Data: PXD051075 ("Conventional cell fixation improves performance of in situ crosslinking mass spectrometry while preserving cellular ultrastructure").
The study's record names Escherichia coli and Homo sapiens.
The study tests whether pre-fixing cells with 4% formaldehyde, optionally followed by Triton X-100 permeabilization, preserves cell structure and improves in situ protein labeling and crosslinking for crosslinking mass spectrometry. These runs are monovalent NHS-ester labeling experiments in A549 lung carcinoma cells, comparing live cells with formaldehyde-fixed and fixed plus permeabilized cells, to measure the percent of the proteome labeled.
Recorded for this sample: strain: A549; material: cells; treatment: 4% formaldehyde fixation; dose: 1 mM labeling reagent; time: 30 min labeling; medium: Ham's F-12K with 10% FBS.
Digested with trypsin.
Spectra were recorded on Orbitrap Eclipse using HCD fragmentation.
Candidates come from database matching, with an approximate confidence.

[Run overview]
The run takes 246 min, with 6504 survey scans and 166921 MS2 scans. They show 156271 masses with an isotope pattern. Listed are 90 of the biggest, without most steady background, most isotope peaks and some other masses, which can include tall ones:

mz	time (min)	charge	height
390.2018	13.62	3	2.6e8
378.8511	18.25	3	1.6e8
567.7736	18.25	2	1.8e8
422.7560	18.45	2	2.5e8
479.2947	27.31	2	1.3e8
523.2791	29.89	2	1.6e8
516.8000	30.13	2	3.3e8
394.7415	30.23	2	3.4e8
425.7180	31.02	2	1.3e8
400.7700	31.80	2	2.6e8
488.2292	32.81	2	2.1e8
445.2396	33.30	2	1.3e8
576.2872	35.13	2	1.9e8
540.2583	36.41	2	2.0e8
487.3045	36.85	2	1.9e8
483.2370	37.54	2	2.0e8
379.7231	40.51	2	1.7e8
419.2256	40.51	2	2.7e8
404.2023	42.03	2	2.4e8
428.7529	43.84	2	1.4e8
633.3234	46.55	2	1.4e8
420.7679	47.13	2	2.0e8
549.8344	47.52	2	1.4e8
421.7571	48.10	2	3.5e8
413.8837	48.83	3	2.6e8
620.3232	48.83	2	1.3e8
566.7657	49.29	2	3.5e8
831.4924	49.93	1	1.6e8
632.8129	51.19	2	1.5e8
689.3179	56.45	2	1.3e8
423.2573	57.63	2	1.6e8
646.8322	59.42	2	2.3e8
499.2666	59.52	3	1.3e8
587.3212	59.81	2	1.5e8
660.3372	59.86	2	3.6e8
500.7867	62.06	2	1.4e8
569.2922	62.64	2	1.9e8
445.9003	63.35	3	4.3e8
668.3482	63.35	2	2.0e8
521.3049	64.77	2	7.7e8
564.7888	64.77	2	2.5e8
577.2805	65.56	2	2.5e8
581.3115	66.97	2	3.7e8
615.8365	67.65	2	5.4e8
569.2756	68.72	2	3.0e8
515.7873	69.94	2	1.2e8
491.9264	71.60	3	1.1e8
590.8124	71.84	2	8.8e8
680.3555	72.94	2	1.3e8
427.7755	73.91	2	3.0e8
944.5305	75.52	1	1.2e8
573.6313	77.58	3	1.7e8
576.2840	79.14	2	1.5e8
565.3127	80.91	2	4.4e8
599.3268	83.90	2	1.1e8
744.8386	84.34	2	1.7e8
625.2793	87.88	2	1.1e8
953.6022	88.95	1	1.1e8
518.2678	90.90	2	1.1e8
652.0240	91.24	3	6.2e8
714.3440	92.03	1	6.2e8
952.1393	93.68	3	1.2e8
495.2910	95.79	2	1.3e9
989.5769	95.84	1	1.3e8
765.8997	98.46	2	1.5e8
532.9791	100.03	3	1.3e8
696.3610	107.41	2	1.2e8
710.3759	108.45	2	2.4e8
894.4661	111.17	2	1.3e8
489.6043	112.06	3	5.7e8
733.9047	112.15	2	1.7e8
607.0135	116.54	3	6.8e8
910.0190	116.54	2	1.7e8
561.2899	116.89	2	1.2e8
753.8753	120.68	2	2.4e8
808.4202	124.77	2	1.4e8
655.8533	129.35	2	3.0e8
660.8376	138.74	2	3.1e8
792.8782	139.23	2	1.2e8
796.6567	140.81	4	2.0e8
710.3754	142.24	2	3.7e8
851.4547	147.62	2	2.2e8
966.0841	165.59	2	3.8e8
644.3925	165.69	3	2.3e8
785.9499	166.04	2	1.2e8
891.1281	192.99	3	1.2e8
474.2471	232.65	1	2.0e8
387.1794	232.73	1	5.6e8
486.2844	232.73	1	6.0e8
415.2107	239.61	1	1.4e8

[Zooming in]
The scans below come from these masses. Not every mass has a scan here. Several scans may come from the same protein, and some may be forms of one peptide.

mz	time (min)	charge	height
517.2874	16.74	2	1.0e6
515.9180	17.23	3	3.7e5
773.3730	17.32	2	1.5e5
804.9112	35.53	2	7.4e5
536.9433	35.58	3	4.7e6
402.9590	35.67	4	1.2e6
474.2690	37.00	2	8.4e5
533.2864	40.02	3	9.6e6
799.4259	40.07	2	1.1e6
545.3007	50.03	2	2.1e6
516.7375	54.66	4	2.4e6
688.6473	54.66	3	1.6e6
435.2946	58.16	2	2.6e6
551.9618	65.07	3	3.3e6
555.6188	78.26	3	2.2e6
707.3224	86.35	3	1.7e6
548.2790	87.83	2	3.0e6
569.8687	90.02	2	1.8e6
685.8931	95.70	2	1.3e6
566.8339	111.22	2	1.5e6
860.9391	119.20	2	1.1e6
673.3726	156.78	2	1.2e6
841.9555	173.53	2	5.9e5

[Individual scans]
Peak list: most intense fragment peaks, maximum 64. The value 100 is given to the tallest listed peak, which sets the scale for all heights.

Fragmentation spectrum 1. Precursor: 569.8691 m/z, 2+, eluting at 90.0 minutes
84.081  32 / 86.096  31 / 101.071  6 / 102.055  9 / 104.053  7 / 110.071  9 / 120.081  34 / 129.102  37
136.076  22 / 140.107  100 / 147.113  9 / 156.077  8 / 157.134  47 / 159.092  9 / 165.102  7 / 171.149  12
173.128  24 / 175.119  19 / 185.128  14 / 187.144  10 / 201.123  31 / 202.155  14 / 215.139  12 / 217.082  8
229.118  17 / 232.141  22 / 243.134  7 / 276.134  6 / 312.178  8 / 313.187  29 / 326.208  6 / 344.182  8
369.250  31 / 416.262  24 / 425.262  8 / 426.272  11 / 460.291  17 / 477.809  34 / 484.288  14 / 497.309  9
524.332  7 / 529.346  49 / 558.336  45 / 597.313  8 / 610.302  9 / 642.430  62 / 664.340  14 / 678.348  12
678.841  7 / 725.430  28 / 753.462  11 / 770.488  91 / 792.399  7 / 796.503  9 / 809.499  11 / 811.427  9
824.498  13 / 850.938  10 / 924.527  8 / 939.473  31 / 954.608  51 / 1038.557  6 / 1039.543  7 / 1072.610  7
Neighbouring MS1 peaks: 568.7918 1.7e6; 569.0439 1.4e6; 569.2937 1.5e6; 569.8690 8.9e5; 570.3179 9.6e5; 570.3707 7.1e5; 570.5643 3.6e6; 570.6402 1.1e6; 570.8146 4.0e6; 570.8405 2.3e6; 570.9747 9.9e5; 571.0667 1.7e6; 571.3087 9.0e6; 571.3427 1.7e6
Match: AIK(+56.03)QIIK(+56.03)GR
How sure: 90%
Other contenders: none found
Interpreted peaks:
84.081  32 = ? / 86.096  31 = imm. L/I / 101.071  6 = imm. Q / 102.055  9 = ? / 104.053  7 = ? / 110.071  9 = ? / 120.081  34 = ? / 129.102  37 = ?
136.076  22 = ? / 140.107  100 = ? / 147.113  9 = ? / 156.077  8 = ? / 157.134  47 = a2 / 159.092  9 = ? / 165.102  7 = ? / 171.149  12 = ?
173.128  24 = ? / 175.119  19 = y1 / 185.128  14 = b2 / 187.144  10 = ? / 201.123  31 = ? / 202.155  14 = ? / 215.139  12 = ? / 217.082  8 = ?
229.118  17 = ? / 232.141  22 = y2 / 243.134  7 = ? / 276.134  6 = ? / 312.178  8 = ? / 313.187  29 = ? / 326.208  6 = ? / 344.182  8 = ?
369.250  31 = b3 / 416.262  24 = y3 / 425.262  8 = ? / 426.272  11 = internal IK(+56.03)Q / 460.291  17 = ? / 477.809  34 = y7^2 / 484.288  14 = ? / 497.309  9 = b4
524.332  7 = ? / 529.346  49 = y4 / 558.336  45 = ? / 597.313  8 = ? / 610.302  9 = ? / 642.430  62 = y5 / 664.340  14 = ? / 678.348  12 = ?
678.841  7 = ? / 725.430  28 = ? / 753.462  11 = y6-NH3 / 770.488  91 = y6 / 792.399  7 = ? / 796.503  9 = ? / 809.499  11 = ? / 811.427  9 = ?
824.498  13 = ? / 850.938  10 = ? / 924.527  8 = ? / 939.473  31 = ? / 954.608  51 = y7 / 1038.557  6 = ? / 1039.543  7 = ? / 1072.610  7 = ?

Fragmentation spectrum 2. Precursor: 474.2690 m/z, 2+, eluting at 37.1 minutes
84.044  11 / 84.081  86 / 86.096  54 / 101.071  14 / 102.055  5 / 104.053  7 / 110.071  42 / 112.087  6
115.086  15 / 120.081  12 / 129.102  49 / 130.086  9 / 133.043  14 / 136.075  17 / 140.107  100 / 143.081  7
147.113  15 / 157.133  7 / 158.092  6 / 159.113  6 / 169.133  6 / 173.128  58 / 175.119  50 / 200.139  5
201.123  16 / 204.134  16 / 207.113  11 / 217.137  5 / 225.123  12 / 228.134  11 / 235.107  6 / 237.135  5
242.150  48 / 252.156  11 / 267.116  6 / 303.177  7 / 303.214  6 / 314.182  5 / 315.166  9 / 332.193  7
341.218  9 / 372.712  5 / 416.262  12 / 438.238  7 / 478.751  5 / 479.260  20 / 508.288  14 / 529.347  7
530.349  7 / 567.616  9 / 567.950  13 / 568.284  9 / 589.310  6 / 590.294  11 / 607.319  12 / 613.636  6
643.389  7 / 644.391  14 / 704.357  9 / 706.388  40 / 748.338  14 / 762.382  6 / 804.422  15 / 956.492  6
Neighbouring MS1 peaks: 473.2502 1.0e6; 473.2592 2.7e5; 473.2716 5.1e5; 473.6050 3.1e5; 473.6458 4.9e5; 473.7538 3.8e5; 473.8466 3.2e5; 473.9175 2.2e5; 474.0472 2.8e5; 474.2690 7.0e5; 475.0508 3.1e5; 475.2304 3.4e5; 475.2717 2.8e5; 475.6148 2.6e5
Match: GK(+56.03)VQFQGK
How sure: 90%
Other contenders: none found
Interpreted peaks:
84.044  11 = imm. Q-NH3 / 84.081  86 = imm. K-NH3 / 86.096  54 = ? / 101.071  14 = imm. Q / 102.055  5 = ? / 104.053  7 = ? / 110.071  42 = ? / 112.087  6 = ?
115.086  15 = ? / 120.081  12 = imm. F / 129.102  49 = y1-H2O / 130.086  9 = y1-NH3 / 133.043  14 = ? / 136.075  17 = ? / 140.107  100 = ? / 143.081  7 = ?
147.113  15 = y1 / 157.133  7 = ? / 158.092  6 = ? / 159.113  6 = ? / 169.133  6 = ? / 173.128  58 = ? / 175.119  50 = ? / 200.139  5 = ?
201.123  16 = ? / 204.134  16 = y2 / 207.113  11 = ? / 217.137  5 = ? / 225.123  12 = b2-NH3 / 228.134  11 = ? / 235.107  6 = ? / 237.135  5 = ?
242.150  48 = b2 / 252.156  11 = ? / 267.116  6 = ? / 303.177  7 = ? / 303.214  6 = ? / 314.182  5 = y3-H2O / 315.166  9 = y3-NH3 / 332.193  7 = y3
341.218  9 = b3 / 372.712  5 = ? / 416.262  12 = ? / 438.238  7 = ? / 478.751  5 = ? / 479.260  20 = y4 / 508.288  14 = ? / 529.347  7 = ?
530.349  7 = ? / 567.616  9 = ? / 567.950  13 = ? / 568.284  9 = ? / 589.310  6 = ? / 590.294  11 = y5-NH3 / 607.319  12 = y5 / 613.636  6 = ?
643.389  7 = ? / 644.391  14 = ? / 704.357  9 = ? / 706.388  40 = y6 / 748.338  14 = ? / 762.382  6 = ? / 804.422  15 = ? / 956.492  6 = ?

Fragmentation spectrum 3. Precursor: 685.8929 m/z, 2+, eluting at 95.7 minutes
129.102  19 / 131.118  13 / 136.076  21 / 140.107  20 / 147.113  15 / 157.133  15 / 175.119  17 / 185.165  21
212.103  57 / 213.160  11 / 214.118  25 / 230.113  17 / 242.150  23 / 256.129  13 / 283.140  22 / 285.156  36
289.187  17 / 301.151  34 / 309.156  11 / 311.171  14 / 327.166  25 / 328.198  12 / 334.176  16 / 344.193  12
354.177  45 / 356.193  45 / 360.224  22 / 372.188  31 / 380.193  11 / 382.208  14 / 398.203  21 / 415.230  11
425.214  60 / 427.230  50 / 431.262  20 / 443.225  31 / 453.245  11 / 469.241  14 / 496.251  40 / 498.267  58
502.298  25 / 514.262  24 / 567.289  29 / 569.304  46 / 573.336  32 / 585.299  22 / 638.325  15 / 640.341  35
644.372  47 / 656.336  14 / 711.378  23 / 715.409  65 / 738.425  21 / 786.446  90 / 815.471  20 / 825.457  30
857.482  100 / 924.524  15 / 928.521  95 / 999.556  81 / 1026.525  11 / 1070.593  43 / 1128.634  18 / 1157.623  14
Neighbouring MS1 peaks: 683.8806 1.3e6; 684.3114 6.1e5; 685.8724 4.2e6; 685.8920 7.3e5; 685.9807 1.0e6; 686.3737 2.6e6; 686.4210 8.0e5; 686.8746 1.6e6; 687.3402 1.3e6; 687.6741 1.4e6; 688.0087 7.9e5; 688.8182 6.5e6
Match: not identified

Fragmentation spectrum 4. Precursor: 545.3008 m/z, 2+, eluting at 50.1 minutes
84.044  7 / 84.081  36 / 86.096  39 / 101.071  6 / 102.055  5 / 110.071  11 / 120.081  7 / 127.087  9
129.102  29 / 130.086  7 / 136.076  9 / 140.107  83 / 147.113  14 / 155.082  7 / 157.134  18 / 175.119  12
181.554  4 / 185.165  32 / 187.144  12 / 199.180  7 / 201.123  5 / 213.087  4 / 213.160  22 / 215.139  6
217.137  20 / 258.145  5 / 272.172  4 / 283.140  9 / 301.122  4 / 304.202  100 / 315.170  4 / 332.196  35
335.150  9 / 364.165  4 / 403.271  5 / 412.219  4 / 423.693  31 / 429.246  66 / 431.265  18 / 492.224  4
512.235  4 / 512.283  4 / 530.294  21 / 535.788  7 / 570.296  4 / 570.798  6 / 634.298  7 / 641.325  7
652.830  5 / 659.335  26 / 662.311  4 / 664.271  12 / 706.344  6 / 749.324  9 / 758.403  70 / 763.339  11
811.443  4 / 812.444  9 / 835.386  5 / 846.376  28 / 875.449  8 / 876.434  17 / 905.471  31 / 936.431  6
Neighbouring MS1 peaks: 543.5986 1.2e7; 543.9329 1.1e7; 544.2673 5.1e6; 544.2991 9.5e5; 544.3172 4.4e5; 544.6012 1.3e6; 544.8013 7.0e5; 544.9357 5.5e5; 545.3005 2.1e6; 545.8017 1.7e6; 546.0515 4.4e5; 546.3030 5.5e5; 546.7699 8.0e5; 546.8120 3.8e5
Match: K(+56.03)FVETPGQK
How sure: 90%
Other contenders: none found
Interpreted peaks:
84.044  7 = imm. E-H2O / 84.081  36 = imm. K-NH3 / 86.096  39 = ? / 101.071  6 = imm. Q / 102.055  5 = imm. E / 110.071  11 = ? / 120.081  7 = imm. F / 127.087  9 = internal PG-CO
129.102  29 = y1-H2O / 130.086  7 = y1-NH3 / 136.076  9 = ? / 140.107  83 = ? / 147.113  14 = y1 / 155.082  7 = internal PG / 157.134  18 = a1 / 175.119  12 = ?
181.554  4 = ? / 185.165  32 = ? / 187.144  12 = ? / 199.180  7 = ? / 201.123  5 = ? / 213.087  4 = ? / 213.160  22 = ? / 215.139  6 = ?
217.137  20 = ? / 258.145  5 = y2-NH3 / 272.172  4 = ? / 283.140  9 = internal PGQ / 301.122  4 = ? / 304.202  100 = a2 / 315.170  4 = b2-NH3 / 332.196  35 = b2
335.150  9 = ? / 364.165  4 = ? / 403.271  5 = a3 / 412.219  4 = y4-NH3 / 423.693  31 = ? / 429.246  66 = y4 / 431.265  18 = b3 / 492.224  4 = ?
512.235  4 = ? / 512.283  4 = y5-H2O / 530.294  21 = y5 / 535.788  7 = ? / 570.296  4 = ? / 570.798  6 = ? / 634.298  7 = ? / 641.325  7 = y6-H2O
652.830  5 = ? / 659.335  26 = y6 / 662.311  4 = ? / 664.271  12 = ? / 706.344  6 = ? / 749.324  9 = ? / 758.403  70 = b6 / 763.339  11 = ?
811.443  4 = ? / 812.444  9 = ? / 835.386  5 = ? / 846.376  28 = ? / 875.449  8 = ? / 876.434  17 = ? / 905.471  31 = y8 / 936.431  6 = ?

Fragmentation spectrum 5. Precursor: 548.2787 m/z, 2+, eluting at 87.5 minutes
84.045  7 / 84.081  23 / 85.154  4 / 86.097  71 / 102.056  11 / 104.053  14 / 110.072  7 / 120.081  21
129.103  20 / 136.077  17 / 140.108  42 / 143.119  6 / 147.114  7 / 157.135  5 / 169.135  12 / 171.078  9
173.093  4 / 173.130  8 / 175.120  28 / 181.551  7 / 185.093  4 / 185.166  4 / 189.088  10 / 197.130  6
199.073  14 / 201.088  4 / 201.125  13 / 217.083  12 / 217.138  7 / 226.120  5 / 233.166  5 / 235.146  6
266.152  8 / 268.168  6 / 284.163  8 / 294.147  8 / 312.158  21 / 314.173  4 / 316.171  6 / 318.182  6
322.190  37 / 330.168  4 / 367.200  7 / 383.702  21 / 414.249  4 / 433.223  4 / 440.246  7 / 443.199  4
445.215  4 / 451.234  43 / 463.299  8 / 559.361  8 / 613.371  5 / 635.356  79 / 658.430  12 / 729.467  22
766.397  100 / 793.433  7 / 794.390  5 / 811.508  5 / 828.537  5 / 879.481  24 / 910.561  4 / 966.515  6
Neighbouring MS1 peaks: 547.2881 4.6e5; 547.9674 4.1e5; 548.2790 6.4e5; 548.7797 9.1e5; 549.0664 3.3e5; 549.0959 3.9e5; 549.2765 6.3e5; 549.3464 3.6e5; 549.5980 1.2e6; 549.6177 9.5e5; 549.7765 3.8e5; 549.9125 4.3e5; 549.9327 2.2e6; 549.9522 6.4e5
Match: ESIMK(+56.03)EFR
How sure: 90%
Other contenders: none found
Interpreted peaks:
84.045  7 = imm. E-H2O / 84.081  23 = ? / 85.154  4 = ? / 86.097  71 = imm. L/I / 102.056  11 = a1 / 104.053  14 = imm. M / 110.072  7 = ? / 120.081  21 = imm. F
129.103  20 = ? / 136.077  17 = ? / 140.108  42 = ? / 143.119  6 = ? / 147.114  7 = ? / 157.135  5 = ? / 169.135  12 = ? / 171.078  9 = ?
173.093  4 = ? / 173.130  8 = internal SI-CO / 175.120  28 = y1 / 181.551  7 = ? / 185.093  4 = ? / 185.166  4 = ? / 189.088  10 = a2 / 197.130  6 = ?
199.073  14 = b2-H2O / 201.088  4 = ? / 201.125  13 = internal SI / 217.083  12 = b2 / 217.138  7 = ? / 226.120  5 = ? / 233.166  5 = ? / 235.146  6 = ?
266.152  8 = ? / 268.168  6 = ? / 284.163  8 = ? / 294.147  8 = ? / 312.158  21 = b3-H2O / 314.173  4 = internal K(+56.03)E / 316.171  6 = internal MK(+56.03) / 318.182  6 = y4^2
322.190  37 = y2 / 330.168  4 = b3 / 367.200  7 = ? / 383.702  21 = y5^2 / 414.249  4 = ? / 433.223  4 = y3-H2O / 440.246  7 = y6^2 / 443.199  4 = b4-H2O
445.215  4 = internal MK(+56.03)E / 451.234  43 = y3 / 463.299  8 = ? / 559.361  8 = ? / 613.371  5 = ? / 635.356  79 = y4 / 658.430  12 = ? / 729.467  22 = ?
766.397  100 = y5 / 793.433  7 = ? / 794.390  5 = ? / 811.508  5 = ? / 828.537  5 = ? / 879.481  24 = y6 / 910.561  4 = ? / 966.515  6 = y7

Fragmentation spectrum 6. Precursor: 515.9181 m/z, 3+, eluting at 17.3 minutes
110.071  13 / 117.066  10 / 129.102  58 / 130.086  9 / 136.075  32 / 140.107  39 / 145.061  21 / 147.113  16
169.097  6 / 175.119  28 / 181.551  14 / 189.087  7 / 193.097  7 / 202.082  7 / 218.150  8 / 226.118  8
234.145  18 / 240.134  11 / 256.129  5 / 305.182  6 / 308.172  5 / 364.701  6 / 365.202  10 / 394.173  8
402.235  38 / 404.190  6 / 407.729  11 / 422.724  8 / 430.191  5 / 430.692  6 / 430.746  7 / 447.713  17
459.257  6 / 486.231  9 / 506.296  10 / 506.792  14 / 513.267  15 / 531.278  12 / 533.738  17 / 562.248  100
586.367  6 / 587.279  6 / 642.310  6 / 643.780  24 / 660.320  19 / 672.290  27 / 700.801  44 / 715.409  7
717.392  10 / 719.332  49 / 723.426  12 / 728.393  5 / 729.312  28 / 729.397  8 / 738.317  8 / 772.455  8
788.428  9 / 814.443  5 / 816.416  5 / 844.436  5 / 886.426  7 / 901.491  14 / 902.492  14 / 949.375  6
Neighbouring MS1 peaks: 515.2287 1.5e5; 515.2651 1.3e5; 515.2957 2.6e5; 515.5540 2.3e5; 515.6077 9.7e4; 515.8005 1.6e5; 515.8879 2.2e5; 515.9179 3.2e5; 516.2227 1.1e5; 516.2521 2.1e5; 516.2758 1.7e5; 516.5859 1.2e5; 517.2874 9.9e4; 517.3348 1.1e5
Match: AREETDK(+56.03)EEPASK
How sure: 90%
Other contenders: none found
Interpreted peaks:
110.071  13 = ? / 117.066  10 = ? / 129.102  58 = y1-H2O / 130.086  9 = y1-NH3 / 136.075  32 = ? / 140.107  39 = ? / 145.061  21 = ? / 147.113  16 = y1
169.097  6 = ? / 175.119  28 = ? / 181.551  14 = ? / 189.087  7 = ? / 193.097  7 = ? / 202.082  7 = ? / 218.150  8 = ? / 226.118  8 = ?
234.145  18 = y2 / 240.134  11 = ? / 256.129  5 = ? / 305.182  6 = y3 / 308.172  5 = ? / 364.701  6 = ? / 365.202  10 = ? / 394.173  8 = ?
402.235  38 = y4 / 404.190  6 = ? / 407.729  11 = ? / 422.724  8 = y7^2 / 430.191  5 = ? / 430.692  6 = ? / 430.746  7 = ? / 447.713  17 = ?
459.257  6 = ? / 486.231  9 = b4 / 506.296  10 = ? / 506.792  14 = ? / 513.267  15 = y5-H2O / 531.278  12 = y5 / 533.738  17 = ? / 562.248  100 = ?
586.367  6 = ? / 587.279  6 = b5 / 642.310  6 = y6-H2O / 643.780  24 = ? / 660.320  19 = y6 / 672.290  27 = ? / 700.801  44 = ? / 715.409  7 = ?
717.392  10 = ? / 719.332  49 = ? / 723.426  12 = ? / 728.393  5 = ? / 729.312  28 = ? / 729.397  8 = ? / 738.317  8 = ? / 772.455  8 = ?
788.428  9 = ? / 814.443  5 = ? / 816.416  5 = ? / 844.436  5 = y7 / 886.426  7 = b7 / 901.491  14 = ? / 902.492  14 = ? / 949.375  6 = ?

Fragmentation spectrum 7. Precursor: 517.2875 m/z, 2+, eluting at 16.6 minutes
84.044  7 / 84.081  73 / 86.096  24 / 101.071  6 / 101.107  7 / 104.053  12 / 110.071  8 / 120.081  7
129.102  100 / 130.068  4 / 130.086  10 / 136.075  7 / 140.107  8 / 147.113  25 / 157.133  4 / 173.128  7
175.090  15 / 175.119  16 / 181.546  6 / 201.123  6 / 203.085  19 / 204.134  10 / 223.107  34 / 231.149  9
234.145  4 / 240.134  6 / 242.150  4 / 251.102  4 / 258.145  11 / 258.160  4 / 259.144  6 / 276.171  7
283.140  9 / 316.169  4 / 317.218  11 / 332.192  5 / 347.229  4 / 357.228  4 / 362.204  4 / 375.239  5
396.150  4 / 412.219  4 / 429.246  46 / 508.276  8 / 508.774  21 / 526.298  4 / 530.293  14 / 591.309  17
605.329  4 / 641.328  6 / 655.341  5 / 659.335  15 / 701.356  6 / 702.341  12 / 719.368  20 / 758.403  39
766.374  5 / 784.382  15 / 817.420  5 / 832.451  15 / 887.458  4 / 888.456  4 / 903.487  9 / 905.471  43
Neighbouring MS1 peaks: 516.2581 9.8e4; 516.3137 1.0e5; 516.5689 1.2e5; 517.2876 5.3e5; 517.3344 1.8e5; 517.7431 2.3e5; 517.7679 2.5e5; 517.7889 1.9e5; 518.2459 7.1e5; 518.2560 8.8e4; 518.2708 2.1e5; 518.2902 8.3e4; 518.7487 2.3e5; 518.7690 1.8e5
Relative to scan 4, the neutral mass is about 56.03 Da lighter. The peaks in common include that scan's y1, y4, y5, y6 and y8. Shifted by that mass: that scan's b2 to 276.17, b3 to 375.24.
Match: KFVETPGQK
How sure: 99%
Other contenders: none found
Interpreted peaks:
84.044  7 = imm. E-H2O / 84.081  73 = imm. K-NH3 / 86.096  24 = ? / 101.071  6 = imm. Q / 101.107  7 = a1 / 104.053  12 = ? / 110.071  8 = ? / 120.081  7 = imm. F
129.102  100 = y1-H2O / 130.068  4 = ? / 130.086  10 = y1-NH3 / 136.075  7 = ? / 140.107  8 = ? / 147.113  25 = y1 / 157.133  4 = ? / 173.128  7 = ?
175.090  15 = ? / 175.119  16 = ? / 181.546  6 = ? / 201.123  6 = ? / 203.085  19 = ? / 204.134  10 = ? / 223.107  34 = ? / 231.149  9 = ?
234.145  4 = ? / 240.134  6 = ? / 242.150  4 = ? / 251.102  4 = ? / 258.145  11 = y2-NH3 / 258.160  4 = b2-H2O / 259.144  6 = b2-NH3 / 276.171  7 = b2
283.140  9 = internal PGQ / 316.169  4 = ? / 317.218  11 = ? / 332.192  5 = y3 / 347.229  4 = ? / 357.228  4 = b3-H2O / 362.204  4 = ? / 375.239  5 = b3
396.150  4 = ? / 412.219  4 = y4-NH3 / 429.246  46 = y4 / 508.276  8 = precursor-H2O^2 / 508.774  21 = precursor-NH3^2 / 526.298  4 = ? / 530.293  14 = y5 / 591.309  17 = ?
605.329  4 = b5 / 641.328  6 = y6-H2O / 655.341  5 = ? / 659.335  15 = y6 / 701.356  6 = ? / 702.341  12 = ? / 719.368  20 = ? / 758.403  39 = y7
766.374  5 = ? / 784.382  15 = ? / 817.420  5 = ? / 832.451  15 = ? / 887.458  4 = b8 / 888.456  4 = b8 isotope / 903.487  9 = ? / 905.471  43 = y8

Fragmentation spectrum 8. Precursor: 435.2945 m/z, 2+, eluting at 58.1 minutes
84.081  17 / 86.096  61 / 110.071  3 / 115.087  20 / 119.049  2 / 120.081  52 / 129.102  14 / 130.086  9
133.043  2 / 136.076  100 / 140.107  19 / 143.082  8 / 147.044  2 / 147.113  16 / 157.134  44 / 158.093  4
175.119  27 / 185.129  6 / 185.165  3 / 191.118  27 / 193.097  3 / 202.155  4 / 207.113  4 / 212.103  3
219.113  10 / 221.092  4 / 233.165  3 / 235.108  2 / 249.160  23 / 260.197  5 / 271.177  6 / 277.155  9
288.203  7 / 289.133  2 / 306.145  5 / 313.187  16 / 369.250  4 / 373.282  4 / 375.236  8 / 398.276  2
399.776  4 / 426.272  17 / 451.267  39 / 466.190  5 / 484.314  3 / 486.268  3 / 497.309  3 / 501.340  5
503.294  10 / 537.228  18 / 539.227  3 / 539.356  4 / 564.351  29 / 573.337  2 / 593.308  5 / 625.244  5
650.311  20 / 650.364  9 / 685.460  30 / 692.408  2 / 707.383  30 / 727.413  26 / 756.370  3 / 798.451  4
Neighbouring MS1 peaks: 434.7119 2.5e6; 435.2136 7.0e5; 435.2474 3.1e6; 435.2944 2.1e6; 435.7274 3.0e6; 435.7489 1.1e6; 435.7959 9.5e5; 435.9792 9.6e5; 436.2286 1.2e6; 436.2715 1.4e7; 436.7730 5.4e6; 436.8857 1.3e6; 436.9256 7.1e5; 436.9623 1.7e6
Compared with scan 1, this peptide measures about 269.15 Da lighter. Recurring here: that scan's b2, b3 and b4. Shifted by that mass: that scan's y3 to 147.11 (y1 here), y4 to 260.20 (y2 here), y5 to 373.28 (y3 here), y6 to 501.34 (y4 here), y7 to 685.46 (y5 here).
Match: AIK(+56.03)QIIK
How sure: 90%
Other contenders: none found
Interpreted peaks:
84.081  17 = imm. K-NH3 / 86.096  61 = imm. L/I / 110.071  3 = ? / 115.087  20 = ? / 119.049  2 = ? / 120.081  52 = ? / 129.102  14 = y1-H2O / 130.086  9 = y1-NH3
133.043  2 = ? / 136.076  100 = ? / 140.107  19 = ? / 143.082  8 = ? / 147.044  2 = ? / 147.113  16 = y1 / 157.134  44 = a2 / 158.093  4 = ?
175.119  27 = ? / 185.129  6 = b2 / 185.165  3 = ? / 191.118  27 = ? / 193.097  3 = ? / 202.155  4 = ? / 207.113  4 = ? / 212.103  3 = ?
219.113  10 = ? / 221.092  4 = ? / 233.165  3 = ? / 235.108  2 = ? / 249.160  23 = b4^2 / 260.197  5 = y2 / 271.177  6 = ? / 277.155  9 = ?
288.203  7 = ? / 289.133  2 = ? / 306.145  5 = ? / 313.187  16 = ? / 369.250  4 = b3 / 373.282  4 = y3 / 375.236  8 = ? / 398.276  2 = ?
399.776  4 = y6^2 / 426.272  17 = internal IK(+56.03)Q / 451.267  39 = ? / 466.190  5 = ? / 484.314  3 = y4-NH3 / 486.268  3 = ? / 497.309  3 = b4 / 501.340  5 = y4
503.294  10 = ? / 537.228  18 = ? / 539.227  3 = ? / 539.356  4 = internal IK(+56.03)QI / 564.351  29 = ? / 573.337  2 = ? / 593.308  5 = ? / 625.244  5 = ?
650.311  20 = ? / 650.364  9 = ? / 685.460  30 = y5 / 692.408  2 = ? / 707.383  30 = ? / 727.413  26 = ? / 756.370  3 = ? / 798.451  4 = ?

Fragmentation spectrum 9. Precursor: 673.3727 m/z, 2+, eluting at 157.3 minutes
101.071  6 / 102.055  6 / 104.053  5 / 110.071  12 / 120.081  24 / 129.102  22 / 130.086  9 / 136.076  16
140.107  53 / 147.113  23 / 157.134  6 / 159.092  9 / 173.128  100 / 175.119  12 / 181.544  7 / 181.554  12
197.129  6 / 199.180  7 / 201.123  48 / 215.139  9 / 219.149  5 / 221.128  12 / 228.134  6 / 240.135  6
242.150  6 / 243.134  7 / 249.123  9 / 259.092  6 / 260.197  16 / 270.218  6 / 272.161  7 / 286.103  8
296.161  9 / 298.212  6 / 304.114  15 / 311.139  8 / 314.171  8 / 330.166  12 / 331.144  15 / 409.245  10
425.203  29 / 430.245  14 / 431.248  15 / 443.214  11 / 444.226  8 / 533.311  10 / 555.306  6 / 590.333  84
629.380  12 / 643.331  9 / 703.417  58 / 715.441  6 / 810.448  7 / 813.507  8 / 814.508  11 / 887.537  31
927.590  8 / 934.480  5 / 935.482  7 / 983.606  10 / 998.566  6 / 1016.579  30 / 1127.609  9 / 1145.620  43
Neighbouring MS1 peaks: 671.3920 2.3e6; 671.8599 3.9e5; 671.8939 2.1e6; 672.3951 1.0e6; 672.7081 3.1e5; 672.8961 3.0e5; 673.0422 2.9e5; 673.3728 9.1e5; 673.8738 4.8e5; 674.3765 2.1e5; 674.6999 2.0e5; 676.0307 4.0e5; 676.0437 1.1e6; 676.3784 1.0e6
Match: SLEEK(+56.03)IGC(+57.02)LLK
How sure: 90%
Other contenders: none found
Interpreted peaks:
101.071  6 = ? / 102.055  6 = imm. E / 104.053  5 = ? / 110.071  12 = ? / 120.081  24 = ? / 129.102  22 = y1-H2O / 130.086  9 = y1-NH3 / 136.076  16 = ?
140.107  53 = ? / 147.113  23 = y1 / 157.134  6 = ? / 159.092  9 = ? / 173.128  100 = a2 / 175.119  12 = ? / 181.544  7 = ? / 181.554  12 = ?
197.129  6 = ? / 199.180  7 = ? / 201.123  48 = b2 / 215.139  9 = internal LE-CO / 219.149  5 = ? / 221.128  12 = ? / 228.134  6 = ? / 240.135  6 = ?
242.150  6 = ? / 243.134  7 = internal LE / 249.123  9 = ? / 259.092  6 = internal EE / 260.197  16 = y2 / 270.218  6 = internal K(+56.03)I-CO / 272.161  7 = ? / 286.103  8 = ?
296.161  9 = internal EK(+56.03)-H2O / 298.212  6 = internal K(+56.03)I / 304.114  15 = ? / 311.139  8 = ? / 314.171  8 = internal EK(+56.03) / 330.166  12 = b3 / 331.144  15 = internal IGC(+57.02) / 409.245  10 = ?
425.203  29 = internal EEK(+56.03)-H2O / 430.245  14 = ? / 431.248  15 = ? / 443.214  11 = internal EEK(+56.03) / 444.226  8 = internal IGC(+57.02)L / 533.311  10 = y4 / 555.306  6 = ? / 590.333  84 = y5
629.380  12 = ? / 643.331  9 = b5 / 703.417  58 = y6 / 715.441  6 = ? / 810.448  7 = ? / 813.507  8 = ? / 814.508  11 = ? / 887.537  31 = y7
927.590  8 = ? / 934.480  5 = ? / 935.482  7 = ? / 983.606  10 = ? / 998.566  6 = y8-H2O / 1016.579  30 = y8 / 1127.609  9 = y9-H2O / 1145.620  43 = y9

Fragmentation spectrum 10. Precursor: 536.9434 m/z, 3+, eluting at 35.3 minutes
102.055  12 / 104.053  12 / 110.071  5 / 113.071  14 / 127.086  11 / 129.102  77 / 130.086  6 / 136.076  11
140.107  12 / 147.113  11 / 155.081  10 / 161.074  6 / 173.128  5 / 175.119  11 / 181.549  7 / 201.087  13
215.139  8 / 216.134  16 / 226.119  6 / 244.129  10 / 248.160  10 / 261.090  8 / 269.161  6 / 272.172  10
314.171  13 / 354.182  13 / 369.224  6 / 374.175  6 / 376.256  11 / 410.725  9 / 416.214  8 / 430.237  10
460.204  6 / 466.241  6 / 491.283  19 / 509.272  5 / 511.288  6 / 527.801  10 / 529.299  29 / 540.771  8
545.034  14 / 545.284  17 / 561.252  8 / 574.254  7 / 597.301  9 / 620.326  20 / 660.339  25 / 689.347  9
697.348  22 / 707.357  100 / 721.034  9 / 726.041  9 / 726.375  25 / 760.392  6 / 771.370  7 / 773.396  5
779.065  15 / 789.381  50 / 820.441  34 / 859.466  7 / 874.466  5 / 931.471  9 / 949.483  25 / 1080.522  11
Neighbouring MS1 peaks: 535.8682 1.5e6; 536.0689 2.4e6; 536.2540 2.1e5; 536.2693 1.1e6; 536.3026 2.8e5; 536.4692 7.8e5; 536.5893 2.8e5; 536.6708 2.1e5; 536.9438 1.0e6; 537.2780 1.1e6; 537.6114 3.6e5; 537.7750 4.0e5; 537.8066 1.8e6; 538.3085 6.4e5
Match: SKAELMEISEDKTK
How sure: 99%
Other contenders: none found
Interpreted peaks:
102.055  12 = imm. E / 104.053  12 = imm. M / 110.071  5 = ? / 113.071  14 = ? / 127.086  11 = ? / 129.102  77 = y1-H2O / 130.086  6 = y1-NH3 / 136.076  11 = ?
140.107  12 = ? / 147.113  11 = y1 / 155.081  10 = ? / 161.074  6 = ? / 173.128  5 = ? / 175.119  11 = ? / 181.549  7 = ? / 201.087  13 = internal AE
215.139  8 = ? / 216.134  16 = b2 / 226.119  6 = ? / 244.129  10 = internal DK / 248.160  10 = y2 / 261.090  8 = internal ME / 269.161  6 = b3-H2O / 272.172  10 = ?
314.171  13 = internal AEL / 354.182  13 = y6^2 / 369.224  6 = ? / 374.175  6 = internal ELM / 376.256  11 = y3 / 410.725  9 = y7^2 / 416.214  8 = b4 / 430.237  10 = ?
460.204  6 = internal SEDK / 466.241  6 = y8-H2O^2 / 491.283  19 = y4 / 509.272  5 = ? / 511.288  6 = b5-H2O / 527.801  10 = ? / 529.299  29 = b5 / 540.771  8 = y9^2
545.034  14 = ? / 545.284  17 = ? / 561.252  8 = ? / 574.254  7 = ? / 597.301  9 = ? / 620.326  20 = y5 / 660.339  25 = b6 / 689.347  9 = y6-H2O
697.348  22 = y12^2 / 707.357  100 = y6 / 721.034  9 = ? / 726.041  9 = ? / 726.375  25 = ? / 760.392  6 = ? / 771.370  7 = b7-H2O / 773.396  5 = ?
779.065  15 = ? / 789.381  50 = b7 / 820.441  34 = y7 / 859.466  7 = ? / 874.466  5 = ? / 931.471  9 = y8-H2O / 949.483  25 = y8 / 1080.522  11 = y9

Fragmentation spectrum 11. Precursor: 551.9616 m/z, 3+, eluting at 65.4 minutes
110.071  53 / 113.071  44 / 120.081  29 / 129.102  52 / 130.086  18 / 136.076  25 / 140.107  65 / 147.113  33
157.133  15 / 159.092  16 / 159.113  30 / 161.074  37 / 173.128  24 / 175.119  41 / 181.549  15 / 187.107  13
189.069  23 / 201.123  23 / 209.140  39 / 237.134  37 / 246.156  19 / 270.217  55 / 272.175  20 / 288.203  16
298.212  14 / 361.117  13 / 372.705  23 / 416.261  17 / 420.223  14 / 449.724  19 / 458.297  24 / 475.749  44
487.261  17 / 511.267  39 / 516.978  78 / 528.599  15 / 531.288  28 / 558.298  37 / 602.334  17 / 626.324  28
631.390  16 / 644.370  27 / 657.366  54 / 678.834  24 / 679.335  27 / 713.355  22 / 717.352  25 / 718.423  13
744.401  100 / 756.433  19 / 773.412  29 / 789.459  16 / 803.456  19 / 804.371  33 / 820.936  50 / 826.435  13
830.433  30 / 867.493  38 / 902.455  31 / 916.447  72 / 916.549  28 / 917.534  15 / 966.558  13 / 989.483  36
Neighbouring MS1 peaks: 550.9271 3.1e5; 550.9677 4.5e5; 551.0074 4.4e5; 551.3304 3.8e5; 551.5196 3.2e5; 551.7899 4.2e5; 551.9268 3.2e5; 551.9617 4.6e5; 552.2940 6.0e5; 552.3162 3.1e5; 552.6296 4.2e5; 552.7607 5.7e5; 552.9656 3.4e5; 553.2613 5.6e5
Match: K(+56.03)LDYGQHVVAGTPGR
How sure: 35%
Other contenders: none found
Interpreted peaks:
110.071  53 = imm. H / 113.071  44 = ? / 120.081  29 = ? / 129.102  52 = ? / 130.086  18 = ? / 136.076  25 = imm. Y / 140.107  65 = ? / 147.113  33 = ?
157.133  15 = a1 / 159.092  16 = ? / 159.113  30 = ? / 161.074  37 = ? / 173.128  24 = ? / 175.119  41 = y1 / 181.549  15 = ? / 187.107  13 = ?
189.069  23 = ? / 201.123  23 = ? / 209.140  39 = ? / 237.134  37 = ? / 246.156  19 = ? / 270.217  55 = a2 / 272.175  20 = ? / 288.203  16 = ?
298.212  14 = b2 / 361.117  13 = ? / 372.705  23 = ? / 416.261  17 = ? / 420.223  14 = ? / 449.724  19 = b7^2 / 458.297  24 = ? / 475.749  44 = ?
487.261  17 = y5 / 511.267  39 = ? / 516.978  78 = ? / 528.599  15 = ? / 531.288  28 = ? / 558.298  37 = y6 / 602.334  17 = ? / 626.324  28 = ?
631.390  16 = ? / 644.370  27 = ? / 657.366  54 = y7 / 678.834  24 = y13^2 / 679.335  27 = y13^2 isotope / 713.355  22 = ? / 717.352  25 = ? / 718.423  13 = ?
744.401  100 = ? / 756.433  19 = y8 / 773.412  29 = ? / 789.459  16 = ? / 803.456  19 = ? / 804.371  33 = ? / 820.936  50 = ? / 826.435  13 = ?
830.433  30 = ? / 867.493  38 = ? / 902.455  31 = ? / 916.447  72 = ? / 916.549  28 = ? / 917.534  15 = ? / 966.558  13 = ? / 989.483  36 = ?

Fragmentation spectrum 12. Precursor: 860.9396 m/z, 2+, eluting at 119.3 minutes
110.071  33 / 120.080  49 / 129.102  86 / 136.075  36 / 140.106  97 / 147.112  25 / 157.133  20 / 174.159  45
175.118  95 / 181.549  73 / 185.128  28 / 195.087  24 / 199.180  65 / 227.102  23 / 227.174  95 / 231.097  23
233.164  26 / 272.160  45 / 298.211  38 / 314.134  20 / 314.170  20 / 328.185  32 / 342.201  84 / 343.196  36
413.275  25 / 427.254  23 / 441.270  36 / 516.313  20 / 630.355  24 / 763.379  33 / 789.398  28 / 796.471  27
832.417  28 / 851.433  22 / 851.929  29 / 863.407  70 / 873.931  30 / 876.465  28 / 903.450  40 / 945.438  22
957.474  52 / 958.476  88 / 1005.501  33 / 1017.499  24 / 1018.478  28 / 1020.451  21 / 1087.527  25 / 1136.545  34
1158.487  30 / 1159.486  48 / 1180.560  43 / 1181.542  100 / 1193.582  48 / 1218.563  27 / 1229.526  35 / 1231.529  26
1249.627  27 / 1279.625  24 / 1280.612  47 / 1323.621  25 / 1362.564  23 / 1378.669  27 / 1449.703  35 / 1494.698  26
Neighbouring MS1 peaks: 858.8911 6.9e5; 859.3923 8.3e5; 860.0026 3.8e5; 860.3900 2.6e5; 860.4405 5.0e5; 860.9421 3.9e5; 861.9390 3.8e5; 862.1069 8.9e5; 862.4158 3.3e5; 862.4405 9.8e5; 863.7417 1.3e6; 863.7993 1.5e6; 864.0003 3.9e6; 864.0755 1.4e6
Match: SK(+56.03)AELMEISEDK(+56.03)TK
How sure: 90%
Other contenders: none found
Interpreted peaks:
110.071  33 = ? / 120.080  49 = ? / 129.102  86 = y1-H2O / 136.075  36 = ? / 140.106  97 = ? / 147.112  25 = y1 / 157.133  20 = ? / 174.159  45 = ?
175.118  95 = ? / 181.549  73 = ? / 185.128  28 = ? / 195.087  24 = ? / 199.180  65 = ? / 227.102  23 = ? / 227.174  95 = ? / 231.097  23 = ?
233.164  26 = ? / 272.160  45 = b2 / 298.211  38 = ? / 314.134  20 = ? / 314.170  20 = ? / 328.185  32 = ? / 342.201  84 = ? / 343.196  36 = b3
413.275  25 = ? / 427.254  23 = ? / 441.270  36 = ? / 516.313  20 = ? / 630.355  24 = ? / 763.379  33 = y6 / 789.398  28 = ? / 796.471  27 = ?
832.417  28 = ? / 851.433  22 = ? / 851.929  29 = precursor-H2O^2 / 863.407  70 = ? / 873.931  30 = ? / 876.465  28 = y7 / 903.450  40 = ? / 945.438  22 = ?
957.474  52 = ? / 958.476  88 = b8 / 1005.501  33 = y8 / 1017.499  24 = ? / 1018.478  28 = ? / 1020.451  21 = ? / 1087.527  25 = ? / 1136.545  34 = y9
1158.487  30 = ? / 1159.486  48 = ? / 1180.560  43 = ? / 1181.542  100 = ? / 1193.582  48 = ? / 1218.563  27 = ? / 1229.526  35 = ? / 1231.529  26 = ?
1249.627  27 = y10 / 1279.625  24 = ? / 1280.612  47 = ? / 1323.621  25 = ? / 1362.564  23 = ? / 1378.669  27 = y11 / 1449.703  35 = y12 / 1494.698  26 = ?

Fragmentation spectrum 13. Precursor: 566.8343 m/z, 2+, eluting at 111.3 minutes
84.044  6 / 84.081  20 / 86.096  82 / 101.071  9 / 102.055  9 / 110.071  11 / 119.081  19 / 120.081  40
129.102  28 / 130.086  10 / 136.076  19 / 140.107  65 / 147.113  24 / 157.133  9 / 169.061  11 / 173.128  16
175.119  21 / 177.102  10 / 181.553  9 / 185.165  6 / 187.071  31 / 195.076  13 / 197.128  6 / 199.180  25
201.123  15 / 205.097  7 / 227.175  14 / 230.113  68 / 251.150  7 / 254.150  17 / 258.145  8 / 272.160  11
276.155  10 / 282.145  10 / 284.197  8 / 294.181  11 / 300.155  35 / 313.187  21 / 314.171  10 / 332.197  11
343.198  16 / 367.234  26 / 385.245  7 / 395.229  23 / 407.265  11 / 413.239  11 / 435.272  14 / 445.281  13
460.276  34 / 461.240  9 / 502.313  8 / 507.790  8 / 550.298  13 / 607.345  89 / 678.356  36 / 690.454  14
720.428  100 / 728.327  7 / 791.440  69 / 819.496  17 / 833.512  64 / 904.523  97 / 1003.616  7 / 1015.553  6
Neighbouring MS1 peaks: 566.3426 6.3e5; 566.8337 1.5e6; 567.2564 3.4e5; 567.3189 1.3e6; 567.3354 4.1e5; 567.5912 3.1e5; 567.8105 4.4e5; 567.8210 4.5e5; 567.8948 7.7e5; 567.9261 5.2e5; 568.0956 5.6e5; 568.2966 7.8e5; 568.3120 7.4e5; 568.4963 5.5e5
Match: EGIILFK(+56.03)EK
How sure: 90%
Other contenders: none found
Interpreted peaks:
84.044  6 = imm. E-H2O / 84.081  20 = imm. K-NH3 / 86.096  82 = imm. L/I / 101.071  9 = ? / 102.055  9 = a1 / 110.071  11 = ? / 119.081  19 = ? / 120.081  40 = imm. F
129.102  28 = y1-H2O / 130.086  10 = y1-NH3 / 136.076  19 = ? / 140.107  65 = ? / 147.113  24 = y1 / 157.133  9 = ? / 169.061  11 = b2-H2O / 173.128  16 = ?
175.119  21 = ? / 177.102  10 = ? / 181.553  9 = ? / 185.165  6 = ? / 187.071  31 = b2 / 195.076  13 = ? / 197.128  6 = ? / 199.180  25 = internal II-CO
201.123  15 = ? / 205.097  7 = ? / 227.175  14 = internal II / 230.113  68 = ? / 251.150  7 = ? / 254.150  17 = ? / 258.145  8 = y2-H2O / 272.160  11 = a3
276.155  10 = y2 / 282.145  10 = b3-H2O / 284.197  8 = internal GII / 294.181  11 = ? / 300.155  35 = b3 / 313.187  21 = ? / 314.171  10 = internal K(+56.03)E / 332.197  11 = internal FK(+56.03)
343.198  16 = ? / 367.234  26 = ? / 385.245  7 = a4 / 395.229  23 = b4-H2O / 407.265  11 = ? / 413.239  11 = b4 / 435.272  14 = ? / 445.281  13 = internal LFK(+56.03)
460.276  34 = y3 / 461.240  9 = internal FK(+56.03)E / 502.313  8 = y8^2 / 507.790  8 = ? / 550.298  13 = ? / 607.345  89 = y4 / 678.356  36 = ? / 690.454  14 = ?
720.428  100 = y5 / 728.327  7 = ? / 791.440  69 = ? / 819.496  17 = ? / 833.512  64 = y6 / 904.523  97 = ? / 1003.616  7 = y8 / 1015.553  6 = ?

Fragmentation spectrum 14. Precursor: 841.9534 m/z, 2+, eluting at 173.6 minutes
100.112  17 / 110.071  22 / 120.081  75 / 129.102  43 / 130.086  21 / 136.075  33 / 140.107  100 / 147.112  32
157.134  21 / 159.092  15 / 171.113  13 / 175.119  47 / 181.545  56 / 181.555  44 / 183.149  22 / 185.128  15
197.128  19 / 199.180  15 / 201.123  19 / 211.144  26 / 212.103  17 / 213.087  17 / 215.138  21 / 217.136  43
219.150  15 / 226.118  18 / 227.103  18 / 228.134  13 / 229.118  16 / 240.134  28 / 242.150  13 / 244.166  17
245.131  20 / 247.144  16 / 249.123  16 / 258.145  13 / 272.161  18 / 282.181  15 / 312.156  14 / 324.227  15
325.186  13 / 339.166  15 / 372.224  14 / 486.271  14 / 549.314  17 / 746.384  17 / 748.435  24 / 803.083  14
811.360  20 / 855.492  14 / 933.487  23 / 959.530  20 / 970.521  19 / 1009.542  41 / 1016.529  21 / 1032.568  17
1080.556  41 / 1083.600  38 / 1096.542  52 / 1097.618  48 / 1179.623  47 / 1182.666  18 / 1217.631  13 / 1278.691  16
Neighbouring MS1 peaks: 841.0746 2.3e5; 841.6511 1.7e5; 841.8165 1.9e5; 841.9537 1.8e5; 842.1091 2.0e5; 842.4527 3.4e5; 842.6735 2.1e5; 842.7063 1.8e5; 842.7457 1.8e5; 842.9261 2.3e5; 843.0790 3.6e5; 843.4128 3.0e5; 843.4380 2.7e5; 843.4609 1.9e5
Match: GSIFVVFDSIESAK(+56.03)K
How sure: 40%
Other contenders: none found
Interpreted peaks:
100.112  17 = ? / 110.071  22 = ? / 120.081  75 = imm. F / 129.102  43 = y1-H2O / 130.086  21 = y1-NH3 / 136.075  33 = ? / 140.107  100 = ? / 147.112  32 = y1
157.134  21 = ? / 159.092  15 = ? / 171.113  13 = ? / 175.119  47 = ? / 181.545  56 = ? / 181.555  44 = ? / 183.149  22 = ? / 185.128  15 = ?
197.128  19 = ? / 199.180  15 = ? / 201.123  19 = ? / 211.144  26 = ? / 212.103  17 = ? / 213.087  17 = ? / 215.138  21 = ? / 217.136  43 = ?
219.150  15 = ? / 226.118  18 = ? / 227.103  18 = ? / 228.134  13 = ? / 229.118  16 = ? / 240.134  28 = b3-H2O / 242.150  13 = ? / 244.166  17 = ?
245.131  20 = ? / 247.144  16 = ? / 249.123  16 = ? / 258.145  13 = b3 / 272.161  18 = ? / 282.181  15 = ? / 312.156  14 = ? / 324.227  15 = ?
325.186  13 = ? / 339.166  15 = ? / 372.224  14 = ? / 486.271  14 = b5-H2O / 549.314  17 = ? / 746.384  17 = ? / 748.435  24 = ? / 803.083  14 = ?
811.360  20 = ? / 855.492  14 = ? / 933.487  23 = y8 / 959.530  20 = ? / 970.521  19 = ? / 1009.542  41 = ? / 1016.529  21 = ? / 1032.568  17 = ?
1080.556  41 = y9 / 1083.600  38 = ? / 1096.542  52 = ? / 1097.618  48 = ? / 1179.623  47 = y10 / 1182.666  18 = ? / 1217.631  13 = ? / 1278.691  16 = y11

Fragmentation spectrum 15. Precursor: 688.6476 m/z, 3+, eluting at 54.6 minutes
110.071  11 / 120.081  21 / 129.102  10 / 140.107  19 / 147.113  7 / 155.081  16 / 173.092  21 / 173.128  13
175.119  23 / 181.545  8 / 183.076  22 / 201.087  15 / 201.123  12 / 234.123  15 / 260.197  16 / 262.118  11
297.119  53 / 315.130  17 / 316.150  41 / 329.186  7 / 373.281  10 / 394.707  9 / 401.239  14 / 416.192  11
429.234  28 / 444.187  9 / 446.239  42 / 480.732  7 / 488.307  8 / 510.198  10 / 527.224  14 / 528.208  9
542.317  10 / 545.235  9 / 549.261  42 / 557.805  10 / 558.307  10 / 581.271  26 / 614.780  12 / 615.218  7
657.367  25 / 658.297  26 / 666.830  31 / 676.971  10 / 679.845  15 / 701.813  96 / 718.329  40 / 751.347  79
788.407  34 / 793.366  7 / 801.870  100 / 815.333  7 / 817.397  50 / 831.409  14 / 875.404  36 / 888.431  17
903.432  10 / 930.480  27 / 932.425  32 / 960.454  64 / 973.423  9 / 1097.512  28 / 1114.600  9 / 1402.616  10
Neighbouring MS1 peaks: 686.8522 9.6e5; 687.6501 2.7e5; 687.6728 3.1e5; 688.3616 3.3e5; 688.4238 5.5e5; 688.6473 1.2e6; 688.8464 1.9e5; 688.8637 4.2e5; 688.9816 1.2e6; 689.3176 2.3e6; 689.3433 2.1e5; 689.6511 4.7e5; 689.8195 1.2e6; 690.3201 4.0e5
Match: EANFTVSSMHGDMPQKER
How sure: 99%
Other contenders: none found
Interpreted peaks:
110.071  11 = imm. H / 120.081  21 = imm. F / 129.102  10 = ? / 140.107  19 = ? / 147.113  7 = ? / 155.081  16 = ? / 173.092  21 = a2 / 173.128  13 = internal TV-CO
175.119  23 = y1 / 181.545  8 = ? / 183.076  22 = b2-H2O / 201.087  15 = b2 / 201.123  12 = internal TV / 234.123  15 = internal NF-CO / 260.197  16 = ? / 262.118  11 = internal NF
297.119  53 = b3-H2O / 315.130  17 = b3 / 316.150  41 = ? / 329.186  7 = y5^2 / 373.281  10 = ? / 394.707  9 = y6^2 / 401.239  14 = ? / 416.192  11 = ?
429.234  28 = ? / 444.187  9 = b4-H2O / 446.239  42 = ? / 480.732  7 = y8^2 / 488.307  8 = ? / 510.198  10 = ? / 527.224  14 = ? / 528.208  9 = ?
542.317  10 = ? / 545.235  9 = b5-H2O / 549.261  42 = y9^2 / 557.805  10 = ? / 558.307  10 = ? / 581.271  26 = ? / 614.780  12 = y10^2 / 615.218  7 = ?
657.367  25 = y5 / 658.297  26 = y11^2 / 666.830  31 = ? / 676.971  10 = ? / 679.845  15 = ? / 701.813  96 = y12^2 / 718.329  40 = ? / 751.347  79 = y13^2
788.407  34 = y6 / 793.366  7 = ? / 801.870  100 = y14^2 / 815.333  7 = ? / 817.397  50 = ? / 831.409  14 = ? / 875.404  36 = y15^2 / 888.431  17 = ?
903.432  10 = y7 / 930.480  27 = ? / 932.425  32 = y16^2 / 960.454  64 = y8 / 973.423  9 = ? / 1097.512  28 = y9 / 1114.600  9 = ? / 1402.616  10 = y12

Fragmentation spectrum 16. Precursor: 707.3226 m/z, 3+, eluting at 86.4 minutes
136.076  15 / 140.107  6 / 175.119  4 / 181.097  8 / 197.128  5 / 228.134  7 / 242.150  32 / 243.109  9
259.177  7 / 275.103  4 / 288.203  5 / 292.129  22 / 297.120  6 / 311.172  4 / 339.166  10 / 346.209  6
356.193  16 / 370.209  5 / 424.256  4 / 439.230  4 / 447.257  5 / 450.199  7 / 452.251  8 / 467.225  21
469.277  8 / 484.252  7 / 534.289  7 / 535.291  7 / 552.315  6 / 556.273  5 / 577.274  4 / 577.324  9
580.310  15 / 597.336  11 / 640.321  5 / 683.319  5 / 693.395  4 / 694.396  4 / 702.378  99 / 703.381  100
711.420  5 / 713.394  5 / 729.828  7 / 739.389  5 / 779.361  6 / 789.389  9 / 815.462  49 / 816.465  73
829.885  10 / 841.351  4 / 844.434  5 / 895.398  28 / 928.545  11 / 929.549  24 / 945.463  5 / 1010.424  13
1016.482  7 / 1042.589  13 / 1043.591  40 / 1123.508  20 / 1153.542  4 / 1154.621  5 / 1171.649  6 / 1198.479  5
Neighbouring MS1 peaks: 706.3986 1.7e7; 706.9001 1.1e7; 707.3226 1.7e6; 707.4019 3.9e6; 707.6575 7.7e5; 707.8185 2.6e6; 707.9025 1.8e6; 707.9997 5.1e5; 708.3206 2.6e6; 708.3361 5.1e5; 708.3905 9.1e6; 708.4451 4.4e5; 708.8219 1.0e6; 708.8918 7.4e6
Match: EANFTVSSMHGDMPQK(+56.03)ER
How sure: 35%
Other contenders: none found
Interpreted peaks:
136.076  15 = ? / 140.107  6 = ? / 175.119  4 = y1 / 181.097  8 = ? / 197.128  5 = ? / 228.134  7 = ? / 242.150  32 = ? / 243.109  9 = ?
259.177  7 = ? / 275.103  4 = ? / 288.203  5 = ? / 292.129  22 = ? / 297.120  6 = b3-H2O / 311.172  4 = ? / 339.166  10 = ? / 346.209  6 = ?
356.193  16 = ? / 370.209  5 = ? / 424.256  4 = ? / 439.230  4 = ? / 447.257  5 = ? / 450.199  7 = ? / 452.251  8 = ? / 467.225  21 = ?
469.277  8 = ? / 484.252  7 = ? / 534.289  7 = ? / 535.291  7 = ? / 552.315  6 = ? / 556.273  5 = ? / 577.274  4 = y9^2 / 577.324  9 = ?
580.310  15 = ? / 597.336  11 = ? / 640.321  5 = ? / 683.319  5 = ? / 693.395  4 = ? / 694.396  4 = ? / 702.378  99 = ? / 703.381  100 = ?
711.420  5 = ? / 713.394  5 = y5 / 729.828  7 = y12^2 / 739.389  5 = ? / 779.361  6 = y13^2 / 789.389  9 = ? / 815.462  49 = ? / 816.465  73 = ?
829.885  10 = y14^2 / 841.351  4 = ? / 844.434  5 = y6 / 895.398  28 = ? / 928.545  11 = ? / 929.549  24 = ? / 945.463  5 = ? / 1010.424  13 = ?
1016.482  7 = y8 / 1042.589  13 = ? / 1043.591  40 = ? / 1123.508  20 = ? / 1153.542  4 = y9 / 1154.621  5 = ? / 1171.649  6 = ? / 1198.479  5 = ?

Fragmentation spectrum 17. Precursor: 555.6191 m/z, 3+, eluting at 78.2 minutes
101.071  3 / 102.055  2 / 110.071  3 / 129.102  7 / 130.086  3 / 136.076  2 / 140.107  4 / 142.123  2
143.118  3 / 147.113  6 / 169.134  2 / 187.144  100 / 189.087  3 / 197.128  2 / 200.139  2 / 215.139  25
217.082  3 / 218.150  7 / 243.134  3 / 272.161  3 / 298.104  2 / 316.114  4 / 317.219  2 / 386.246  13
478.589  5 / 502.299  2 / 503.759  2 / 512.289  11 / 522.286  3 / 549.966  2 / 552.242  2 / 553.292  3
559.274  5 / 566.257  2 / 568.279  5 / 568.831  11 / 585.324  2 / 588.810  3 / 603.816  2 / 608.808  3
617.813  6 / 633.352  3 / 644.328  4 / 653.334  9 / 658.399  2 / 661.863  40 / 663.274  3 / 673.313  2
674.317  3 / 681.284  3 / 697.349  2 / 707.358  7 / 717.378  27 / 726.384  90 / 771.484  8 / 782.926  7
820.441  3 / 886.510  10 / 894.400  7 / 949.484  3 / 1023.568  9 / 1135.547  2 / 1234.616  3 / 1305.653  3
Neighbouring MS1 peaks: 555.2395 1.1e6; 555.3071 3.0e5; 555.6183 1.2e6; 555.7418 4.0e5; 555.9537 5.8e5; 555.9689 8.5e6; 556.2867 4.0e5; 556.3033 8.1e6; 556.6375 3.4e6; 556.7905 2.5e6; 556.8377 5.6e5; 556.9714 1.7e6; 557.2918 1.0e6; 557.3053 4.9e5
Match: SK(+56.03)AELMEISEDKTK
How sure: 40%
Other contenders: none found
Interpreted peaks:
101.071  3 = ? / 102.055  2 = imm. E / 110.071  3 = ? / 129.102  7 = y1-H2O / 130.086  3 = y1-NH3 / 136.076  2 = ? / 140.107  4 = ? / 142.123  2 = ?
143.118  3 = ? / 147.113  6 = y1 / 169.134  2 = ? / 187.144  100 = ? / 189.087  3 = ? / 197.128  2 = ? / 200.139  2 = ? / 215.139  25 = ?
217.082  3 = ? / 218.150  7 = ? / 243.134  3 = ? / 272.161  3 = b2 / 298.104  2 = ? / 316.114  4 = ? / 317.219  2 = ? / 386.246  13 = ?
478.589  5 = ? / 502.299  2 = ? / 503.759  2 = ? / 512.289  11 = ? / 522.286  3 = ? / 549.966  2 = ? / 552.242  2 = ? / 553.292  3 = ?
559.274  5 = ? / 566.257  2 = ? / 568.279  5 = ? / 568.831  11 = ? / 585.324  2 = b5 / 588.810  3 = ? / 603.816  2 = ? / 608.808  3 = ?
617.813  6 = ? / 633.352  3 = ? / 644.328  4 = ? / 653.334  9 = ? / 658.399  2 = ? / 661.863  40 = ? / 663.274  3 = ? / 673.313  2 = ?
674.317  3 = ? / 681.284  3 = ? / 697.349  2 = y12^2 / 707.358  7 = y6 / 717.378  27 = ? / 726.384  90 = ? / 771.484  8 = ? / 782.926  7 = ?
820.441  3 = y7 / 886.510  10 = ? / 894.400  7 = ? / 949.484  3 = y8 / 1023.568  9 = ? / 1135.547  2 = ? / 1234.616  3 = ? / 1305.653  3 = ?

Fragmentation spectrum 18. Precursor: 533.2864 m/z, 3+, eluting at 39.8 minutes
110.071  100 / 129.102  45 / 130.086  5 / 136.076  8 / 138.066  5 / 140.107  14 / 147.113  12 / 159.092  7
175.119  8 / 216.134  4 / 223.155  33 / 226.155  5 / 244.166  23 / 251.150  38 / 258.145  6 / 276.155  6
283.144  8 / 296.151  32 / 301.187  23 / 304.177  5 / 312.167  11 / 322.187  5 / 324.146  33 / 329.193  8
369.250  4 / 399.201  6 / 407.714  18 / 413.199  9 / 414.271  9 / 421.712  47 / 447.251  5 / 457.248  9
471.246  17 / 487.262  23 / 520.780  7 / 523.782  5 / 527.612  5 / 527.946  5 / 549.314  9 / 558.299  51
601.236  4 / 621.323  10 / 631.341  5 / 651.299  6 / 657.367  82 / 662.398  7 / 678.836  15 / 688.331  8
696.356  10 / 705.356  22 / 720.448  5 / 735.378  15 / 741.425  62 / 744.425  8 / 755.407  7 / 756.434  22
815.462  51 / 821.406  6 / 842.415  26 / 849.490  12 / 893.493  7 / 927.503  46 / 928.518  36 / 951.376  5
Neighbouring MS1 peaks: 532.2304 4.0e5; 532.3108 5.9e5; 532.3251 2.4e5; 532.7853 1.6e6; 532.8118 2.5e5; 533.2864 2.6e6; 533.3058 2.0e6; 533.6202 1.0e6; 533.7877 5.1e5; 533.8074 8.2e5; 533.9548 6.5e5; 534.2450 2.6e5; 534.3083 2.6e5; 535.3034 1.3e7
Match: KLDYGQHVVAGTPGR
How sure: 99%
Other contenders: none found
Interpreted peaks:
110.071  100 = imm. H / 129.102  45 = ? / 130.086  5 = ? / 136.076  8 = imm. Y / 138.066  5 = ? / 140.107  14 = ? / 147.113  12 = ? / 159.092  7 = ?
175.119  8 = y1 / 216.134  4 = ? / 223.155  33 = ? / 226.155  5 = ? / 244.166  23 = ? / 251.150  38 = ? / 258.145  6 = ? / 276.155  6 = ?
283.144  8 = ? / 296.151  32 = ? / 301.187  23 = ? / 304.177  5 = ? / 312.167  11 = y3-NH3 / 322.187  5 = ? / 324.146  33 = ? / 329.193  8 = y3
369.250  4 = ? / 399.201  6 = ? / 407.714  18 = ? / 413.199  9 = b7-NH3^2 / 414.271  9 = ? / 421.712  47 = b7^2 / 447.251  5 = y9^2 / 457.248  9 = ?
471.246  17 = b8^2 / 487.262  23 = y5 / 520.780  7 = b9^2 / 523.782  5 = ? / 527.612  5 = precursor-NH3^3 / 527.946  5 = precursor-NH3^3 isotope / 549.314  9 = ? / 558.299  51 = y6
601.236  4 = ? / 621.323  10 = y12^2 / 631.341  5 = ? / 651.299  6 = ? / 657.367  82 = y7 / 662.398  7 = ? / 678.836  15 = y13^2 / 688.331  8 = b6-NH3
696.356  10 = ? / 705.356  22 = b6 / 720.448  5 = ? / 735.378  15 = y14^2 / 741.425  62 = ? / 744.425  8 = ? / 755.407  7 = ? / 756.434  22 = y8
815.462  51 = ? / 821.406  6 = ? / 842.415  26 = b7 / 849.490  12 = ? / 893.493  7 = y9 / 927.503  46 = ? / 928.518  36 = ? / 951.376  5 = ?
Likely co-fragmented peptide: HWGGNVLGPK (2+), giving 147.11 y1, 244.17 y2, 301.19 y3, 324.15 b2, 414.27 y4, 651.30 b6, 741.43 y8, 821.41 b8, 927.50 y9

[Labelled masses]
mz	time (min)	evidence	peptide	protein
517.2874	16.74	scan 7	KFVETPGQK	SSB
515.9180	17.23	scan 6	AREETDK(+56.03)EEPASK	SSB
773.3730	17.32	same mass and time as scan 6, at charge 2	AREETDK(+56.03)EEPASK	SSB
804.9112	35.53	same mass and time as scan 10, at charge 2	SKAELMEISEDKTK	SSB
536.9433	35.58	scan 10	SKAELMEISEDKTK	SSB
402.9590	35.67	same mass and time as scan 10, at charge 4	SKAELMEISEDKTK	SSB
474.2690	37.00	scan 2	GK(+56.03)VQFQGK	SSB
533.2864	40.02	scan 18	KLDYGQHVVAGTPGR	EIF4A3
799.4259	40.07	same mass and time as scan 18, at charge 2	KLDYGQHVVAGTPGR	EIF4A3
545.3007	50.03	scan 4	K(+56.03)FVETPGQK	SSB
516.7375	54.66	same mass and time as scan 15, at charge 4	EANFTVSSMHGDMPQKER	EIF4A3
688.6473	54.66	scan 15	EANFTVSSMHGDMPQKER	EIF4A3
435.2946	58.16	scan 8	AIK(+56.03)QIIK	EIF4A3 (or a close relative)
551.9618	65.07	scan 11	K(+56.03)LDYGQHVVAGTPGR (only a guess)	EIF4A3, if the peptide is right
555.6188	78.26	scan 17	SK(+56.03)AELMEISEDKTK (only a guess)	SSB, if the peptide is right
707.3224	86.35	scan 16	EANFTVSSMHGDMPQK(+56.03)ER (only a guess)	EIF4A3, if the peptide is right
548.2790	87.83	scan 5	ESIMK(+56.03)EFR	EIF4A3
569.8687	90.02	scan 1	AIK(+56.03)QIIK(+56.03)GR	EIF4A3
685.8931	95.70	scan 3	unlabelled	-
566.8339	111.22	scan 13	EGIILFK(+56.03)EK	SSB
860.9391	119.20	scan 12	SK(+56.03)AELMEISEDK(+56.03)TK	SSB
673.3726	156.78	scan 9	SLEEK(+56.03)IGC(+57.02)LLK	SSB
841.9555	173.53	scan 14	GSIFVVFDSIESAK(+56.03)K (only a guess)	SSB, if the peptide is right

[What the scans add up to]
- Scans 1, 5, 8, 15 and 18: 5 peptides of Eukaryotic initiation factor 4A-III (EIF4A3, P38919). These scans cover residues 68-76, 152-166 and 299-324 of its 411 residues. 1 of the peptides could also come from a close relative. Scans 11 and 16 may belong here too.
- Scans 2, 4, 6, 7, 9, 10, 12 and 13: 6 peptides of Lupus La protein (SSB, P05455). These scans cover residues 75-88, 166-174, 225-235, 270-278, 353-360 and 385-397 of its 408 residues. Scans 14 and 17 may belong here too.